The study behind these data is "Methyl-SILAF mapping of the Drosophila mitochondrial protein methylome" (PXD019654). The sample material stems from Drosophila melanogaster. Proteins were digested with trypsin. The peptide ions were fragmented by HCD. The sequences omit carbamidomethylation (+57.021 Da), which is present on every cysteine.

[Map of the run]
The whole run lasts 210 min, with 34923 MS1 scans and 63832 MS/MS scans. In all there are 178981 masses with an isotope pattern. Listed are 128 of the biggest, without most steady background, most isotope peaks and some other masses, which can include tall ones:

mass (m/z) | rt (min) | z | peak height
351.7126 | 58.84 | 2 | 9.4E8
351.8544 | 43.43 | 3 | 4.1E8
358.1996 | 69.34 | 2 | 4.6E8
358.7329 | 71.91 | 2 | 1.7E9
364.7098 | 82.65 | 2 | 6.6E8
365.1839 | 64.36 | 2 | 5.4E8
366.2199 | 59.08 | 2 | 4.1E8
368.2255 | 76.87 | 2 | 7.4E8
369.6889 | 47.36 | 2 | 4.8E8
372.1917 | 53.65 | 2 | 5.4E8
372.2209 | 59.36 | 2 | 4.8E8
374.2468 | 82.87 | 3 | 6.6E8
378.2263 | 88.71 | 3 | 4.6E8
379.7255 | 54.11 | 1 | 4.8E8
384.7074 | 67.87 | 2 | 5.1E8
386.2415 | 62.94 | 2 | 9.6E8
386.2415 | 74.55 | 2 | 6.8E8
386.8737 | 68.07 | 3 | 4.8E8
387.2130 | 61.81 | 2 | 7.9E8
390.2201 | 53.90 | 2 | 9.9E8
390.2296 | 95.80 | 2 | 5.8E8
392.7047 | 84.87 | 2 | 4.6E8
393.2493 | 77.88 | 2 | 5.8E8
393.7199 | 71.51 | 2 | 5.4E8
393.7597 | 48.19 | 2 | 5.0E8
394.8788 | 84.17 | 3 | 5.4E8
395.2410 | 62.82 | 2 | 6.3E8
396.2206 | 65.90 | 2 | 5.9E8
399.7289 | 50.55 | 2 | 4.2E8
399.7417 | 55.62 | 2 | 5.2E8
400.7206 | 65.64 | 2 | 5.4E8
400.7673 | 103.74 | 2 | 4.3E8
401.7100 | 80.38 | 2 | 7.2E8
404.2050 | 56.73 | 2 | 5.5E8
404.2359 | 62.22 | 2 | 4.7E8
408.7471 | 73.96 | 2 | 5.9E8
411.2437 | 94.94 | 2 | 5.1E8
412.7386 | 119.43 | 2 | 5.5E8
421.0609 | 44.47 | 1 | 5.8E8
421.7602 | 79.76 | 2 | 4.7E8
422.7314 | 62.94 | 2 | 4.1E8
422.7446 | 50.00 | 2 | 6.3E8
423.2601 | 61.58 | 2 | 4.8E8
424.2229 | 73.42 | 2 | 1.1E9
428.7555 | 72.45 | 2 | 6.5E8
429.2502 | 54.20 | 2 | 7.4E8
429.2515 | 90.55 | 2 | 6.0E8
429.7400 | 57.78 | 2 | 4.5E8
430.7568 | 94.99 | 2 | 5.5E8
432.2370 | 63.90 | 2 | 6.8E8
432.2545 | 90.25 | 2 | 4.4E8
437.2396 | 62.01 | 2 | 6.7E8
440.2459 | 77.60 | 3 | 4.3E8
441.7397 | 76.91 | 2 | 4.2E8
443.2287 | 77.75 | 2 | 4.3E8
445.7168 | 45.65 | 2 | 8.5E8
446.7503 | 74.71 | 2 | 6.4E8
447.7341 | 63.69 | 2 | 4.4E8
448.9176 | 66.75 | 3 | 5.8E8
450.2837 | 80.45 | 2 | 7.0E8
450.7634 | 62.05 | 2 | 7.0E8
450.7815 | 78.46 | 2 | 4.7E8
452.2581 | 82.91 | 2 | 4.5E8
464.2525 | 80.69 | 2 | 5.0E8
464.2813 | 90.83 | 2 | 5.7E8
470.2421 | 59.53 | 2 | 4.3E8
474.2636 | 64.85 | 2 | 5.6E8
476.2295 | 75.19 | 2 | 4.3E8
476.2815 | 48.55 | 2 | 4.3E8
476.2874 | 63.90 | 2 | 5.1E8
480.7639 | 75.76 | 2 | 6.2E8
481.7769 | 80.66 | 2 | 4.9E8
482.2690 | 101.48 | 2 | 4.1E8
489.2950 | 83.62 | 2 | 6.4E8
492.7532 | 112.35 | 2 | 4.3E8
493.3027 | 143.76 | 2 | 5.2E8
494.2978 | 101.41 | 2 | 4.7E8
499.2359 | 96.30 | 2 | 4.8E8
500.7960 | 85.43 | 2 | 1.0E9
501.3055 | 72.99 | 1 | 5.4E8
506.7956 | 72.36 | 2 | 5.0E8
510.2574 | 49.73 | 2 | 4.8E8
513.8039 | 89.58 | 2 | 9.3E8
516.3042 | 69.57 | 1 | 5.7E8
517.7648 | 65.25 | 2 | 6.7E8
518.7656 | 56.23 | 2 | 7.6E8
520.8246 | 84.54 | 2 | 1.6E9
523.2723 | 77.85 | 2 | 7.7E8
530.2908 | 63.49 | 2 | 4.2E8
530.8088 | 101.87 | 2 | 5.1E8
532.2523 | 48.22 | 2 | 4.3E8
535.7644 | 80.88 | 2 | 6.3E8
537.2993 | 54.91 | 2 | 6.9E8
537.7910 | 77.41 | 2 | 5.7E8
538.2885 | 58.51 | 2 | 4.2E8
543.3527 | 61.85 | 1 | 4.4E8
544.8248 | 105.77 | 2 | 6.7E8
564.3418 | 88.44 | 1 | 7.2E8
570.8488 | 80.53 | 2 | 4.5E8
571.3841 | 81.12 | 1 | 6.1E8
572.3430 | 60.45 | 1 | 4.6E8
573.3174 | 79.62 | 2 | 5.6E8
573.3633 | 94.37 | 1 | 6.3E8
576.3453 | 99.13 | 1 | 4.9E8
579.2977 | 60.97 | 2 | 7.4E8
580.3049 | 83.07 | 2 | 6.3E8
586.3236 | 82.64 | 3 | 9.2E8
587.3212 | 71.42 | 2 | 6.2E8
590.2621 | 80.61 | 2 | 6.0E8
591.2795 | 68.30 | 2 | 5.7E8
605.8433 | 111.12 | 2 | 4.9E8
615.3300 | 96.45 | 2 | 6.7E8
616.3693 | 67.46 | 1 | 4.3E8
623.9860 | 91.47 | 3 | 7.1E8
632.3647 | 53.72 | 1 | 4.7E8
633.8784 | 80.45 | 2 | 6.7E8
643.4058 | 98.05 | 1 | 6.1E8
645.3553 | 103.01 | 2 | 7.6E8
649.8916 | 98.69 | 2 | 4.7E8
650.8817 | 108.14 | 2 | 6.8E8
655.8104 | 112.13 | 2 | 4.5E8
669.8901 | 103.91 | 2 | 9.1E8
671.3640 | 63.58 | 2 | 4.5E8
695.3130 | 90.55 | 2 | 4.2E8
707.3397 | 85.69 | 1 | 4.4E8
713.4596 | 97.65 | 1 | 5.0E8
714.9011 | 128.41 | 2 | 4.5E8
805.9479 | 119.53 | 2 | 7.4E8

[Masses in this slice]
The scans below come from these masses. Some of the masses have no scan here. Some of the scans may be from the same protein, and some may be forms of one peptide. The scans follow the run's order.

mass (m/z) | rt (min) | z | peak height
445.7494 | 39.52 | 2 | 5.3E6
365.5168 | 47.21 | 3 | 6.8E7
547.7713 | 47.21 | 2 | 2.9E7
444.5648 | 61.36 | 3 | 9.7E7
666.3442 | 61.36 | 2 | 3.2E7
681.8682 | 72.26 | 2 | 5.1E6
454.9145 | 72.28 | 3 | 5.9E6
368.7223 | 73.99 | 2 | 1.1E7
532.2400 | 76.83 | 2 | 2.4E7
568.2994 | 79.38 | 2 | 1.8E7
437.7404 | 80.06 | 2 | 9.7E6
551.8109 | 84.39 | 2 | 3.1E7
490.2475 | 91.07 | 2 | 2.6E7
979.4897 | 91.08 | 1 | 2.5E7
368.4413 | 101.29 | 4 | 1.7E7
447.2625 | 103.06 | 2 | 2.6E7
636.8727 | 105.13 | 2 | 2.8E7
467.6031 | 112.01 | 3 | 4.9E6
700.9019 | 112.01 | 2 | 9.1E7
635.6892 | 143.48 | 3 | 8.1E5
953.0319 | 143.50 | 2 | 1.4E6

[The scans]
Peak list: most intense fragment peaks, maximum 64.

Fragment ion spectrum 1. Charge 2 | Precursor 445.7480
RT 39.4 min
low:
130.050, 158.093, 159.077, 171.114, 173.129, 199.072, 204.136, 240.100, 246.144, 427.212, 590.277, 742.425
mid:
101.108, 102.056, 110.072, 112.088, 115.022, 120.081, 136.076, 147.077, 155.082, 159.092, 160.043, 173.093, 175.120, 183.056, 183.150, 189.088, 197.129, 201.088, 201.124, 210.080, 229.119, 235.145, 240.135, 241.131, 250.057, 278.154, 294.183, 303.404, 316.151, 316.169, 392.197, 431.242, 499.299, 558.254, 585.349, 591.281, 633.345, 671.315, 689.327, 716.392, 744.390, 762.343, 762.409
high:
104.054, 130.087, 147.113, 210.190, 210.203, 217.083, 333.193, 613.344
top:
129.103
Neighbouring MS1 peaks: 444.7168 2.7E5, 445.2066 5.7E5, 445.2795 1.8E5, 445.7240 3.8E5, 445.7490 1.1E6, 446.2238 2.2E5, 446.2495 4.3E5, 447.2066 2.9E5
What each peak is: y1 +K (147.113), y2 +M (278.154), y3 +N (392.197), y5 +IQ (633.345), b4 (499.299), b5 +N (613.344), b6 +M (744.390), y1-H2O (129.103), y1-NH3 (130.087), b2-NH3 (241.131), a5 (585.349), a6 (716.392), imm K (101.108), imm M (104.054), imm R-NH3 (112.088)
Candidate: TRIQNMK
Estimated confidence: moderate, 70%
Other candidates: other - very low, 30%

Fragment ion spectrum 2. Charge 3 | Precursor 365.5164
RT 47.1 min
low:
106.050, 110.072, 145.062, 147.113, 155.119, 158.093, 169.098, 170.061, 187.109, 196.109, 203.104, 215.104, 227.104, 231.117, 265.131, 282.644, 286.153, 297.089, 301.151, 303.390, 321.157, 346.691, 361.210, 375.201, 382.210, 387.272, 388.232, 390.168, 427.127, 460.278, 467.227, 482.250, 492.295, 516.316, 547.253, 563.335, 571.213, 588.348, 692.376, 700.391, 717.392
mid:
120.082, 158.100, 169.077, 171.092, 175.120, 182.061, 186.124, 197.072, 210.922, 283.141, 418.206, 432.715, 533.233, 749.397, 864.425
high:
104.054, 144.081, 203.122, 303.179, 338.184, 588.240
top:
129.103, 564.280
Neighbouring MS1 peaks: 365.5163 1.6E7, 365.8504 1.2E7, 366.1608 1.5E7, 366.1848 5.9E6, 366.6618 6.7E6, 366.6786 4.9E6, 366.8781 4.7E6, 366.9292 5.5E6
What each peak is: y1 +R (175.120), y2 +Y (338.184), y3 +E (467.227), y4 +P (564.280), y4^2 (282.644), y5 +K (692.376), y5^2 (346.691), y6 +G (749.397), y6^2 (375.201), y7 +D (864.425), y7^2 (432.715), y8^2 +V (482.250), b2 +MV (231.117), y1-NH3 (158.093), y2-NH3 (321.157), y4-NH3 (547.253), a2 (203.122), internal-GK (186.124), internal-VD-CO (187.109), internal-VD (215.104), internal-PE (227.104), internal-DGK (301.151), internal-PEY (390.168), imm M (104.054)
Candidate: MVDGKPEYR
Estimated confidence: very high, 99%

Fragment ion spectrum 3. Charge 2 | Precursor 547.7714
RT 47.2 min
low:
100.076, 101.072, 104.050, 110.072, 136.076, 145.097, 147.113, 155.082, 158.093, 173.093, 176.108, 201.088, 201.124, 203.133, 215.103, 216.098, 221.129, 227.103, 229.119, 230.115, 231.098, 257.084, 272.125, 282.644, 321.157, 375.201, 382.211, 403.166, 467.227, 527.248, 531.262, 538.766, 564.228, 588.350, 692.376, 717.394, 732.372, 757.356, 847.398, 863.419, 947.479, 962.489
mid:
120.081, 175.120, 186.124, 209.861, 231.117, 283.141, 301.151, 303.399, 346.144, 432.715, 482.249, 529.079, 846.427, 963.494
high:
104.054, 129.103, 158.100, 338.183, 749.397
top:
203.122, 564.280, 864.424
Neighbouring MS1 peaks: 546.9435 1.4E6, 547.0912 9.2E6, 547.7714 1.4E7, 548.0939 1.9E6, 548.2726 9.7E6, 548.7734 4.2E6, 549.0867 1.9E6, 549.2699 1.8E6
The same neutral mass as scan 2, in a different charge state and at about the same time. Recurring here: scan 2's y4, y4^2, y5, y6, y6^2, y7, y7^2 and y8^2.
What each peak is: y1 +R (175.120), y2 +Y (338.183), y3 +E (467.227), y4 +P (564.280), y4^2 (282.644), y5 +K (692.376), y6 +G (749.397), y6^2 (375.201), y7 +D (864.424), y7^2 (432.715), y8 +V (963.494), y8^2 (482.249), b2 +MV (231.117), b3 +D (346.144), b4 +G (403.166), b5 +K (531.262), b7 +PE (757.356), y1-NH3 (158.093), y2-NH3 (321.157), y6-NH3 (732.372), y7-NH3 (847.398), a2 (203.122), parent-H2O^2 (538.766), internal-GK (186.124), internal-VD (215.103), internal-PE (227.103), internal-VDG (272.125), internal-DGK (301.151), imm M (104.054), imm Y (136.076)
Candidate: MVDGKPEYR
Estimated confidence: very high, 99%

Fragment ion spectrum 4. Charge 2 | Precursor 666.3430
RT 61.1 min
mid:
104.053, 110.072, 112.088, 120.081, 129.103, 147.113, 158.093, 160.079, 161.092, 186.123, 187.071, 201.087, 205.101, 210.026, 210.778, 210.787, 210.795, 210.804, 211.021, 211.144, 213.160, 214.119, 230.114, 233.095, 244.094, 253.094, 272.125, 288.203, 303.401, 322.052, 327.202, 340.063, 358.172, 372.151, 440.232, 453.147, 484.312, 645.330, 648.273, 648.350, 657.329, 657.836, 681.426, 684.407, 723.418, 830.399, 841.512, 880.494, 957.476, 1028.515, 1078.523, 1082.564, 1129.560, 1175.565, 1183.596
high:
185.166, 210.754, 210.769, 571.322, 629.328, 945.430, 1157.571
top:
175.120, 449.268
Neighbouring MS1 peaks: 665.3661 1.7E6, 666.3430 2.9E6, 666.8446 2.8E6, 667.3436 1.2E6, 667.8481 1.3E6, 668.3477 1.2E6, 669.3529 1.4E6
What each peak is: y1 +R (175.120), y5 (571.322), y6 +L (684.407), y8^2 +GR (449.268), b2 +MT (233.095), b6 (648.273), b9 +LPV (957.476), b10 +A (1028.515), b11 +E (1157.571), y1-NH3 (158.093), y3-NH3 (358.172), y8-NH3 (880.494), y10-NH3 (1082.564), y11-NH3 (1183.596), a2 (205.101), parent-H2O^2 (657.329), parent-NH3^2 (657.836), imm M (104.053), imm R-NH3 (112.088)
Candidate: MTSDGRLPVAER
Estimated confidence: very high, 99%

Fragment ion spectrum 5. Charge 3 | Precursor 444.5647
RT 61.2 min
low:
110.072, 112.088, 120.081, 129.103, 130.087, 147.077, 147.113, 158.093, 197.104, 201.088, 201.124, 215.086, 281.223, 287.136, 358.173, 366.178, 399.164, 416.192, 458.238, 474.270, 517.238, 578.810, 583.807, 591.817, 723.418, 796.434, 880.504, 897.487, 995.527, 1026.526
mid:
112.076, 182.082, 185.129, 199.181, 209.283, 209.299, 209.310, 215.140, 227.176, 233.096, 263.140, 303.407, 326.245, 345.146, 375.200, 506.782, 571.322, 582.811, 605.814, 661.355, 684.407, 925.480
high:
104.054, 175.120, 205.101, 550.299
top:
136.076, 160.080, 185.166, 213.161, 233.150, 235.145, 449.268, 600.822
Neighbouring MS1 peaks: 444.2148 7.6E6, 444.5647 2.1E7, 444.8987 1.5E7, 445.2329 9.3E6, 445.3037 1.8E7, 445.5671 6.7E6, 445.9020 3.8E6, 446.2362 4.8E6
Same neutral mass as scan 4, at another charge and at about the same time. The peaks in common include that scan's b2, y1, y5, y6 and y8^2.
What each peak is: y1 +R (175.120), y3 +AE (375.200), y4 +V (474.270), y5 +P (571.322), y6 +L (684.407), y8^2 +GR (449.268), y9^2 +D (506.782), y10^2 +S (550.299), y11^2 +T (600.822), b2 +MT (233.096), y1-NH3 (158.093), y2-NH3 (287.136), y3-NH3 (358.173), y8-NH3 (880.504), y9-NH3 (995.527), y11-H2O^2 (591.817), b2-H2O (215.086), a2 (205.101), internal-SDGR (416.192), imm M (104.054), imm R-NH3 (112.088)
Candidate: MTSDGRLPVAER
Estimated confidence: very high, 99%

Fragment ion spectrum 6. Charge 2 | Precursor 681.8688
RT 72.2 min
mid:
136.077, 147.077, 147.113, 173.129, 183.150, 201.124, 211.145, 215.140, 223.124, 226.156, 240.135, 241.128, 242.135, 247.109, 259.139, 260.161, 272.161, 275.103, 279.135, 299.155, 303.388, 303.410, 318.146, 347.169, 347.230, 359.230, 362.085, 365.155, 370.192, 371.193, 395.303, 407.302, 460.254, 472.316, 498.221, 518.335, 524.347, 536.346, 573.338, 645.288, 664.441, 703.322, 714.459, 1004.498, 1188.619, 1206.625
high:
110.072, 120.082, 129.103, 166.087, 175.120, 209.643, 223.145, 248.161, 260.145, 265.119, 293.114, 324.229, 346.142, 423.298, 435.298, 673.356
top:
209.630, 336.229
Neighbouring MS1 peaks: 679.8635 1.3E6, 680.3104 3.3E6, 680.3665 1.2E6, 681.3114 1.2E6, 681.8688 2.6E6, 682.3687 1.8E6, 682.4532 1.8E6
What each peak is: y1 +R (175.120), y11 (1206.625), b9 (1004.498), b11 +LA (1188.619), parent-NH3^2 (673.356), imm Y (136.077)
Candidate: RNYTNVANALAR
Estimated confidence: high, 90%

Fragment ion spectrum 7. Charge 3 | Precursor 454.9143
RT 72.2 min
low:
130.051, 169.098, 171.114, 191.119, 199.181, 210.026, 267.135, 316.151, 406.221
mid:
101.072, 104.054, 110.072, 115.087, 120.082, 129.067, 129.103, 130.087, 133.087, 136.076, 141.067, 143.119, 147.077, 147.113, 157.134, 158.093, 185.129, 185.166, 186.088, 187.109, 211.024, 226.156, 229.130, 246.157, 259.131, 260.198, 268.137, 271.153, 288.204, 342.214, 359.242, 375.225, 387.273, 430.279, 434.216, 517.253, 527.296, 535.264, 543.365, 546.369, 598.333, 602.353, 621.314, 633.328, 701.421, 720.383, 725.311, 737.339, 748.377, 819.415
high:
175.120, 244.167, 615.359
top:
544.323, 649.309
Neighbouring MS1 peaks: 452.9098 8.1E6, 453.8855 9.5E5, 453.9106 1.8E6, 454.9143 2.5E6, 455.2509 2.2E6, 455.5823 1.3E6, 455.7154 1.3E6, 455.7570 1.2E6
What each peak is: y1 +R (175.120), y2 +A (246.157), y3 +L (359.242), y4 +A (430.279), y5 +N (544.323), y6 +A (615.359), b2 +RN (271.153), b3 +Y (434.216), b4 +T (535.264), b4^2 (268.137), b5 +N (649.309), b6 +V (748.377), b7 +A (819.415), y1-NH3 (158.093), y2-NH3 (229.130), y3-NH3 (342.214), y5-NH3 (527.296), y6-NH3 (598.333), b4-H2O (517.253), b4-H2O^2 (259.131), b5-H2O^2 (316.151), a3 (406.221), a5 (621.314), a6 (720.383), internal-VA-CO (143.119), internal-AL-CO (157.134), internal-VA (171.114), internal-AL (185.129), internal-AN (186.088), imm Y (136.076)
Candidate: RNYTNVANALAR
Estimated confidence: very high, 99%

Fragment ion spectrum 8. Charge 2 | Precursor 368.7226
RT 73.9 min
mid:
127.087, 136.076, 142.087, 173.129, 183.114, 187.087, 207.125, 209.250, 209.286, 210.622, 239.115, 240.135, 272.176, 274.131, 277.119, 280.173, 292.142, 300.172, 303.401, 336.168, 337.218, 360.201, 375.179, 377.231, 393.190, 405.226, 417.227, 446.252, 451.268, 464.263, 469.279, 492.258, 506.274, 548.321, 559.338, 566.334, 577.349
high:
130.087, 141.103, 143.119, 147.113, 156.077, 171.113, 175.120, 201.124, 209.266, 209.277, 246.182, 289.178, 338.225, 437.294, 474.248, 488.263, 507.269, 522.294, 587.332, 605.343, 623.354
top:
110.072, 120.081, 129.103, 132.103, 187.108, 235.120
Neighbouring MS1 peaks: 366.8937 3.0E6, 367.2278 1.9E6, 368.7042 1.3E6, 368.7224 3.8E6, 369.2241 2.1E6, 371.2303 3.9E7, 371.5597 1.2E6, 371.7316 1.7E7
What each peak is: y1 +L (132.103), y4 +HTV (469.279), y5 +P (566.334), y6 +G (623.354), b2 +LG (171.113), b4 +PH (405.226), b5 +T (506.274), b6 +V (605.343), y4-H2O (451.268), y5-H2O (548.321), b5-H2O (488.263), b6-H2O (587.332), a2 (143.119), a4 (377.231), a6 (577.349), internal-GPH (292.142), internal-PHT (336.168), internal-GPHT (393.190), imm H (110.072)
Candidate: LGPHTVL
Estimated confidence: very high, 99%

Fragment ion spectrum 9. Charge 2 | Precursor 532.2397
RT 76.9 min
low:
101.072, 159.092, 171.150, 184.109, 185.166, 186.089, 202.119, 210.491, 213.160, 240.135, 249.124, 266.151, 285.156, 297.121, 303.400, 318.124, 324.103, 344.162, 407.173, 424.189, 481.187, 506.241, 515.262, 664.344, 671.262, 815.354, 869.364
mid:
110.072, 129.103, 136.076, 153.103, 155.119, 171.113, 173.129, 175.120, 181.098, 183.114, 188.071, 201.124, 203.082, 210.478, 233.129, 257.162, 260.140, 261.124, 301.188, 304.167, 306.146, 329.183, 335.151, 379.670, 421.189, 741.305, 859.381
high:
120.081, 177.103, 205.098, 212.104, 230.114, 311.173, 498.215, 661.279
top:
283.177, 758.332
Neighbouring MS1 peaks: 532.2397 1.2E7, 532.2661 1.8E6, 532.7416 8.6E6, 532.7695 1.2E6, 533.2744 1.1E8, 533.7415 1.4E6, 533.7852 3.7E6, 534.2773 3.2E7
What each peak is: y1 +R (175.120), y2 +C (335.151), y3 +Y (498.215), y4 +Y (661.279), y5 +P (758.332), y5^2 (379.670), y6 +T (859.381), b2 +GF (205.098), b3 +T (306.146), y2-NH3 (318.124), y3-NH3 (481.187), y5-NH3 (741.305), y6-H2O^2 (421.189), a2 (177.103), internal-PY-CO (233.129), internal-FT (249.124), internal-PY (261.124), internal-YC (324.103), internal-PYY (424.189), imm F (120.081), imm Y (136.076)
Candidate: GFTPYYCR
Estimated confidence: very high, 99%

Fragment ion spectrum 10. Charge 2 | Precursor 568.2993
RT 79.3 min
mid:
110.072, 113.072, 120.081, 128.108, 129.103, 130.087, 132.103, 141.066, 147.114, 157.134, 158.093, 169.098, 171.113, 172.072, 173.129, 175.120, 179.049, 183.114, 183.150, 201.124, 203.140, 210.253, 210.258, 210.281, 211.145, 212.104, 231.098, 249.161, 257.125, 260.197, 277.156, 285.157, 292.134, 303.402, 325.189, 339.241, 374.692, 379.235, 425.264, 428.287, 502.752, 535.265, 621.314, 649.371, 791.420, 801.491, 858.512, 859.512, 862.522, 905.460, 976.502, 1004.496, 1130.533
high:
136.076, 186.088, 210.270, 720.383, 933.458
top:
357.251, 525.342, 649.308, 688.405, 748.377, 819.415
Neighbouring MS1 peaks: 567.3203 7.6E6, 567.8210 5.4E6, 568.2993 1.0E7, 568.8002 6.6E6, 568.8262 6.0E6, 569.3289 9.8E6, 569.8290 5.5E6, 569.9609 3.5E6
Compared with scan 7, this peptide measures about 227.14 Da lighter. The peaks in common include that scan's b4, b5, b6 and b7. Moved by the same mass: scan 7's y3 to 132.103 (y1 here), y4 to 203.140 (y2 here).
What each peak is: y1 +L (132.103), y2 +A (203.140), b4 (535.265), b5 +N (649.308), b6 +V (748.377), b6^2 (374.692), b7 +A (819.415), b8 +N (933.458), b9 +A (1004.496), b9^2 (502.752), a5 (621.314), a6 (720.383), a7 (791.420), a8 (905.460), a9 (976.502), internal-ANA (257.125), internal-NVA (285.157), imm Y (136.076)
Candidate: RNYTNVANAL
Estimated confidence: very high, 99%

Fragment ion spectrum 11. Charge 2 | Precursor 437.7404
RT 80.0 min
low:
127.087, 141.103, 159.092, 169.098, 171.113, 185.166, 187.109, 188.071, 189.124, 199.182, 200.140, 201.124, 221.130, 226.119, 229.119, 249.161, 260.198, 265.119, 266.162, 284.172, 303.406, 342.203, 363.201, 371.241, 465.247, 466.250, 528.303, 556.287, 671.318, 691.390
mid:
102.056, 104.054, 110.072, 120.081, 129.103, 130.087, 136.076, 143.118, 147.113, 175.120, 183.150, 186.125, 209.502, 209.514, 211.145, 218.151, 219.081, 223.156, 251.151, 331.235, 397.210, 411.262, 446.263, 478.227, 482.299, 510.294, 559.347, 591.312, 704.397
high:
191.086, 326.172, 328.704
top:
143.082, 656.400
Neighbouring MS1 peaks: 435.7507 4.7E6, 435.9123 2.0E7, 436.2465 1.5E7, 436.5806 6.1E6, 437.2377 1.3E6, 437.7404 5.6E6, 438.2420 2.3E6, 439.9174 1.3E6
What each peak is: y1 +K (147.113), y2 +A (218.151), y3 +I (331.235), y4 +D (446.263), y5 +L (559.347), y6 +P (656.400), y6^2 (328.704), b2 +SM (219.081), y1-H2O (129.103), y1-NH3 (130.087), y2-H2O (200.140), y2-NH3 (201.124), a2 (191.086), internal-PLD (326.172), internal-LDI (342.203), internal-PLDIA (510.294), imm M (104.054)
Candidate: SMPLDIAK
Estimated confidence: very high, 99%

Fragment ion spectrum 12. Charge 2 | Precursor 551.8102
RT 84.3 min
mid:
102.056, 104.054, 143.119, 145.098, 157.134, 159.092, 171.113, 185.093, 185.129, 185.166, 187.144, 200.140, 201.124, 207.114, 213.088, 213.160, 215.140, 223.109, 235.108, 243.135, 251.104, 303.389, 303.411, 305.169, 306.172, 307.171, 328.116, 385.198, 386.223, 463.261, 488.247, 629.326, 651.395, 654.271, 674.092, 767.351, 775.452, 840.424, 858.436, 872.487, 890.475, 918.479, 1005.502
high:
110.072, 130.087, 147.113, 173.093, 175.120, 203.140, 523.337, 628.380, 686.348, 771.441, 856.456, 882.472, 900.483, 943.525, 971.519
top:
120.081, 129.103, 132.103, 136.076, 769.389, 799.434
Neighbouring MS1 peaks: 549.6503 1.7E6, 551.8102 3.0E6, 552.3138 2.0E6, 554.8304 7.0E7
What each peak is: y1 +L (132.103), y2 +A (203.140), b2 +IT (215.140), b5 +REE (629.326), b6 +G (686.348), b7 +L (799.434), b8 +T (900.483), b9 +A (971.519), y2-H2O (185.129), b8-H2O (882.472), a2 (187.144), a7 (771.441), a8 (872.487), a9 (943.525), imm E (102.056)
Candidate: ITREEGLTAL
Estimated confidence: very high, 99%

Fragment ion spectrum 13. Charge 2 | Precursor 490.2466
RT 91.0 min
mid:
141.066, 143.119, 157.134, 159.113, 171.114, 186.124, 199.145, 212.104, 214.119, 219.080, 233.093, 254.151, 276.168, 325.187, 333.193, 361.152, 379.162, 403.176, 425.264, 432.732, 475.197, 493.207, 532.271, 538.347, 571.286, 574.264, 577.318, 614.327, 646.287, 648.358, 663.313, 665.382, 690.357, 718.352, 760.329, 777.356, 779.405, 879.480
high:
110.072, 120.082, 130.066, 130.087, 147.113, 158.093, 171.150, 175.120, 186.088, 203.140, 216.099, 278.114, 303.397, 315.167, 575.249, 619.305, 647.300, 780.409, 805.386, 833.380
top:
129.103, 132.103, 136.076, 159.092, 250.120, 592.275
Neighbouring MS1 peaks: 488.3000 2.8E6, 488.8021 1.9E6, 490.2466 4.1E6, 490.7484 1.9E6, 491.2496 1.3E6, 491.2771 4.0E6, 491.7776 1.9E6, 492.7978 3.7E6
Against scan 10, the neutral mass is about 156.11 Da lighter. Shared peaks include scan 10's y1 and y2. Moved by the same mass: that scan's b4 to 379.162 (b3 here), b5 to 493.207 (b4 here), b6 to 592.275 (b5 here), b7 to 663.313 (b6 here), b8 to 777.356 (b7 here).
What each peak is: y1 +L (132.103), y2 +A (203.140), b2 +NY (278.114), b3 +T (379.162), b4 +N (493.207), b5 +V (592.275), b6 +A (663.313), b7 +N (777.356), b3-H2O (361.152), b4-H2O (475.197), b5-H2O (574.264), b5-NH3 (575.249), b6-NH3 (646.287), b7-NH3 (760.329), a2 (250.120), internal-TNV (315.167), imm Y (136.076)
Candidate: NYTNVANAL
Estimated confidence: very high, 99%

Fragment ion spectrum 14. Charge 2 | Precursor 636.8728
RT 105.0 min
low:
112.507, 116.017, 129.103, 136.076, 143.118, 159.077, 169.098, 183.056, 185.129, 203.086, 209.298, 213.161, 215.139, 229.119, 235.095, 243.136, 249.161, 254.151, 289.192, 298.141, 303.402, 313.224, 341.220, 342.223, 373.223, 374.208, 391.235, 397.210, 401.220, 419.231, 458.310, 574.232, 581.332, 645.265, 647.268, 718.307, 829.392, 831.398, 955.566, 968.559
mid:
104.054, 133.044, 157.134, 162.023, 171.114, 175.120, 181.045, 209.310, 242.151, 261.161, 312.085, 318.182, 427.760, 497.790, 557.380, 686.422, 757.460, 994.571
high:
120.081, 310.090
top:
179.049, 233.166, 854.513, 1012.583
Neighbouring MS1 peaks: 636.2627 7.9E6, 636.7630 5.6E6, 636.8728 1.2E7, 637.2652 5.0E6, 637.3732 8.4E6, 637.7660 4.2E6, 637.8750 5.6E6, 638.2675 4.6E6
What each peak is: y1 +R (175.120), y4 +ALV (458.310), y5 +V (557.380), y6 +E (686.422), y7 +A (757.460), y8 +P (854.513), y8^2 (427.760), y9 +T (955.566), y10 +G (1012.583), b2 +FI (261.161), b3 +G (318.182), b4 +T (419.231), y10-H2O (994.571), y10-H2O^2 (497.790), b4-H2O (401.220), a2 (233.166), a4 (391.235), internal-IG-CO (143.118), internal-AL-CO (157.134), internal-GT (159.077), internal-PA (169.098), internal-IG (171.114), internal-AL (185.129), internal-LV (213.161), internal-EV (229.119), internal-PAE (298.141), internal-PAEV (397.210), internal-PAEVAL (581.332), imm F (120.081)
Candidate: FIGTPAEVALVR
Estimated confidence: very high, 99%

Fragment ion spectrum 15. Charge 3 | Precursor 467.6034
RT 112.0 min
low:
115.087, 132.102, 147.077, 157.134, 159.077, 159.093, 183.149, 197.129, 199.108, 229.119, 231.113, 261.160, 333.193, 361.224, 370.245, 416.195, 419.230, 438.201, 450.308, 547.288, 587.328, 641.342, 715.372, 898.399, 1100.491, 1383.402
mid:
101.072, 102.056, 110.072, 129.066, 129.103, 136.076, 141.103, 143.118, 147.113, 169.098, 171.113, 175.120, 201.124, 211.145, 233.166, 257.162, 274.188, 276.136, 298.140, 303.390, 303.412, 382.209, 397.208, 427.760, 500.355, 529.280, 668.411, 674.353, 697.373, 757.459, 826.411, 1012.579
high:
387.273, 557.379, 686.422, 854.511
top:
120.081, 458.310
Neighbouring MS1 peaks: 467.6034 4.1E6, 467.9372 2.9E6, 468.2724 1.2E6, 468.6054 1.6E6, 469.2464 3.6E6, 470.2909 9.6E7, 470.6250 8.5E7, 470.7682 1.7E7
Compared with scan 14, the neutral mass is about 128.06 Da heavier. Shared peaks include that scan's y1, y4, y5, y6, y7, y8, y8^2 and y10. Shifted by that mass: that scan's b4 to 547.288 (b6 here).
What each peak is: y1 +R (175.120), y2 +V (274.188), y3 +L (387.273), y4 +A (458.310), y5 +V (557.379), y6 +E (686.422), y7 +A (757.459), y8 +P (854.511), y8^2 (427.760), y10 +GT (1012.579), b2 +GA (129.066), b3 +F (276.136), b6 +IGT (547.288), y2-NH3 (257.162), y3-NH3 (370.245), y6-H2O (668.411), b6-H2O (529.280), b8-H2O (697.373), b9-H2O (826.411), a2 (101.072), internal-PA-CO (141.103), internal-IG-CO (143.118), internal-GT (159.077), internal-PA (169.098), internal-IG (171.113), internal-TP (199.108), internal-EV-CO (201.124), internal-EV (229.119), internal-FI-CO (233.166), internal-FI (261.160), internal-PAE (298.140), internal-PAEV (397.208), internal-FIGT (419.230), imm E (102.056), imm F (120.081)
Candidate: GAFIGTPAEVALVR
Estimated confidence: very high, 99%

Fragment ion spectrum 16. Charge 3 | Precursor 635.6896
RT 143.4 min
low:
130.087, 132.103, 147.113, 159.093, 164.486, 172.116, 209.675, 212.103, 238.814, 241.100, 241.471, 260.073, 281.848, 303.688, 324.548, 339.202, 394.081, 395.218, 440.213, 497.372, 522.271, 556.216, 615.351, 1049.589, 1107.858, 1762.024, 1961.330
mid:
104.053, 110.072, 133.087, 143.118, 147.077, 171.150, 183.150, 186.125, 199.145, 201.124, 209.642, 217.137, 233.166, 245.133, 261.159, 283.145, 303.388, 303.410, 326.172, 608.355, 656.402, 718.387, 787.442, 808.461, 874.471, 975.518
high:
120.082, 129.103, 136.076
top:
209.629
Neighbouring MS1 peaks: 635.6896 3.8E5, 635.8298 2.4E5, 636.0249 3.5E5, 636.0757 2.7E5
What each peak is: y1 +K (147.113), y6 (656.402), y7 +M (787.442), y8 +S (874.471), y9 +T (975.518), b2 +ML (245.133), b6 (615.351), y1-H2O (129.103), y1-NH3 (130.087), y2-NH3 (201.124), a2 (217.137), imm M (104.053)
Candidate: MLSGLLTTITSMPLDIAK
Estimated confidence: high, 90%

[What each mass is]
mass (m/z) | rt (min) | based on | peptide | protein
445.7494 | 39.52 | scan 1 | TRIQNMK (uncertain) | Mitochondrial 2-oxoglutarate/malate carrier protein (Q9VAJ9), if the peptide is right
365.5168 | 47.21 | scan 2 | MVDGKPEYR | Mitochondrial 2-oxoglutarate/malate carrier protein (Q9VAJ9)
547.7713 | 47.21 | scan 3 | MVDGKPEYR | Mitochondrial 2-oxoglutarate/malate carrier protein (Q9VAJ9)
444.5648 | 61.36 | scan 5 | MTSDGRLPVAER | Mitochondrial 2-oxoglutarate/malate carrier protein (Q9VAJ9)
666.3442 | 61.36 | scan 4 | MTSDGRLPVAER | Mitochondrial 2-oxoglutarate/malate carrier protein (Q9VAJ9)
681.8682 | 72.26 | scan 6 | RNYTNVANALAR | Mitochondrial 2-oxoglutarate/malate carrier protein (Q9VAJ9)
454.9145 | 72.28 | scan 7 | RNYTNVANALAR | Mitochondrial 2-oxoglutarate/malate carrier protein (Q9VAJ9)
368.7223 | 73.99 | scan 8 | LGPHTVL | Mitochondrial 2-oxoglutarate/malate carrier protein (Q9VAJ9)
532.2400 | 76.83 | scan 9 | GFTPYYCR | Mitochondrial 2-oxoglutarate/malate carrier protein (Q9VAJ9)
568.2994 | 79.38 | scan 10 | RNYTNVANAL | Mitochondrial 2-oxoglutarate/malate carrier protein (Q9VAJ9)
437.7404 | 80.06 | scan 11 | SMPLDIAK | Mitochondrial 2-oxoglutarate/malate carrier protein (Q9VAJ9)
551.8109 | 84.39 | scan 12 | ITREEGLTAL | Mitochondrial 2-oxoglutarate/malate carrier protein (Q9VAJ9)
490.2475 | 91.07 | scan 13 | NYTNVANAL | Mitochondrial 2-oxoglutarate/malate carrier protein (Q9VAJ9)
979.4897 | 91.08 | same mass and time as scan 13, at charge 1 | NYTNVANAL | Mitochondrial 2-oxoglutarate/malate carrier protein (Q9VAJ9)
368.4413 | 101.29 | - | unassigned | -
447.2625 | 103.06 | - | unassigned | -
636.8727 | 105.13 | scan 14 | FIGTPAEVALVR | Mitochondrial 2-oxoglutarate/malate carrier protein (Q9VAJ9)
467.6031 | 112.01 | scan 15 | GAFIGTPAEVALVR | Mitochondrial 2-oxoglutarate/malate carrier protein (Q9VAJ9)
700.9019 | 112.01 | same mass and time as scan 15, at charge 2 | GAFIGTPAEVALVR | Mitochondrial 2-oxoglutarate/malate carrier protein (Q9VAJ9)
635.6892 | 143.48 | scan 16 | MLSGLLTTITSMPLDIAK | Mitochondrial 2-oxoglutarate/malate carrier protein (Q9VAJ9)
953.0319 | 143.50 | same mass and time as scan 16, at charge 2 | MLSGLLTTITSMPLDIAK | Mitochondrial 2-oxoglutarate/malate carrier protein (Q9VAJ9)

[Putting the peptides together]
- Scans 2, 3, 4, 5, 6, 7, 8, 9, 10, 11, 12, 13, 14, 15 and 16: 12 peptides of Mitochondrial 2-oxoglutarate/malate carrier protein (Dmel\CG1907, Q9VAJ9). These scans cover residues 129-176, 224-241, 249-257 and 278-292 of its 317 residues. Scan 1 may belong here too.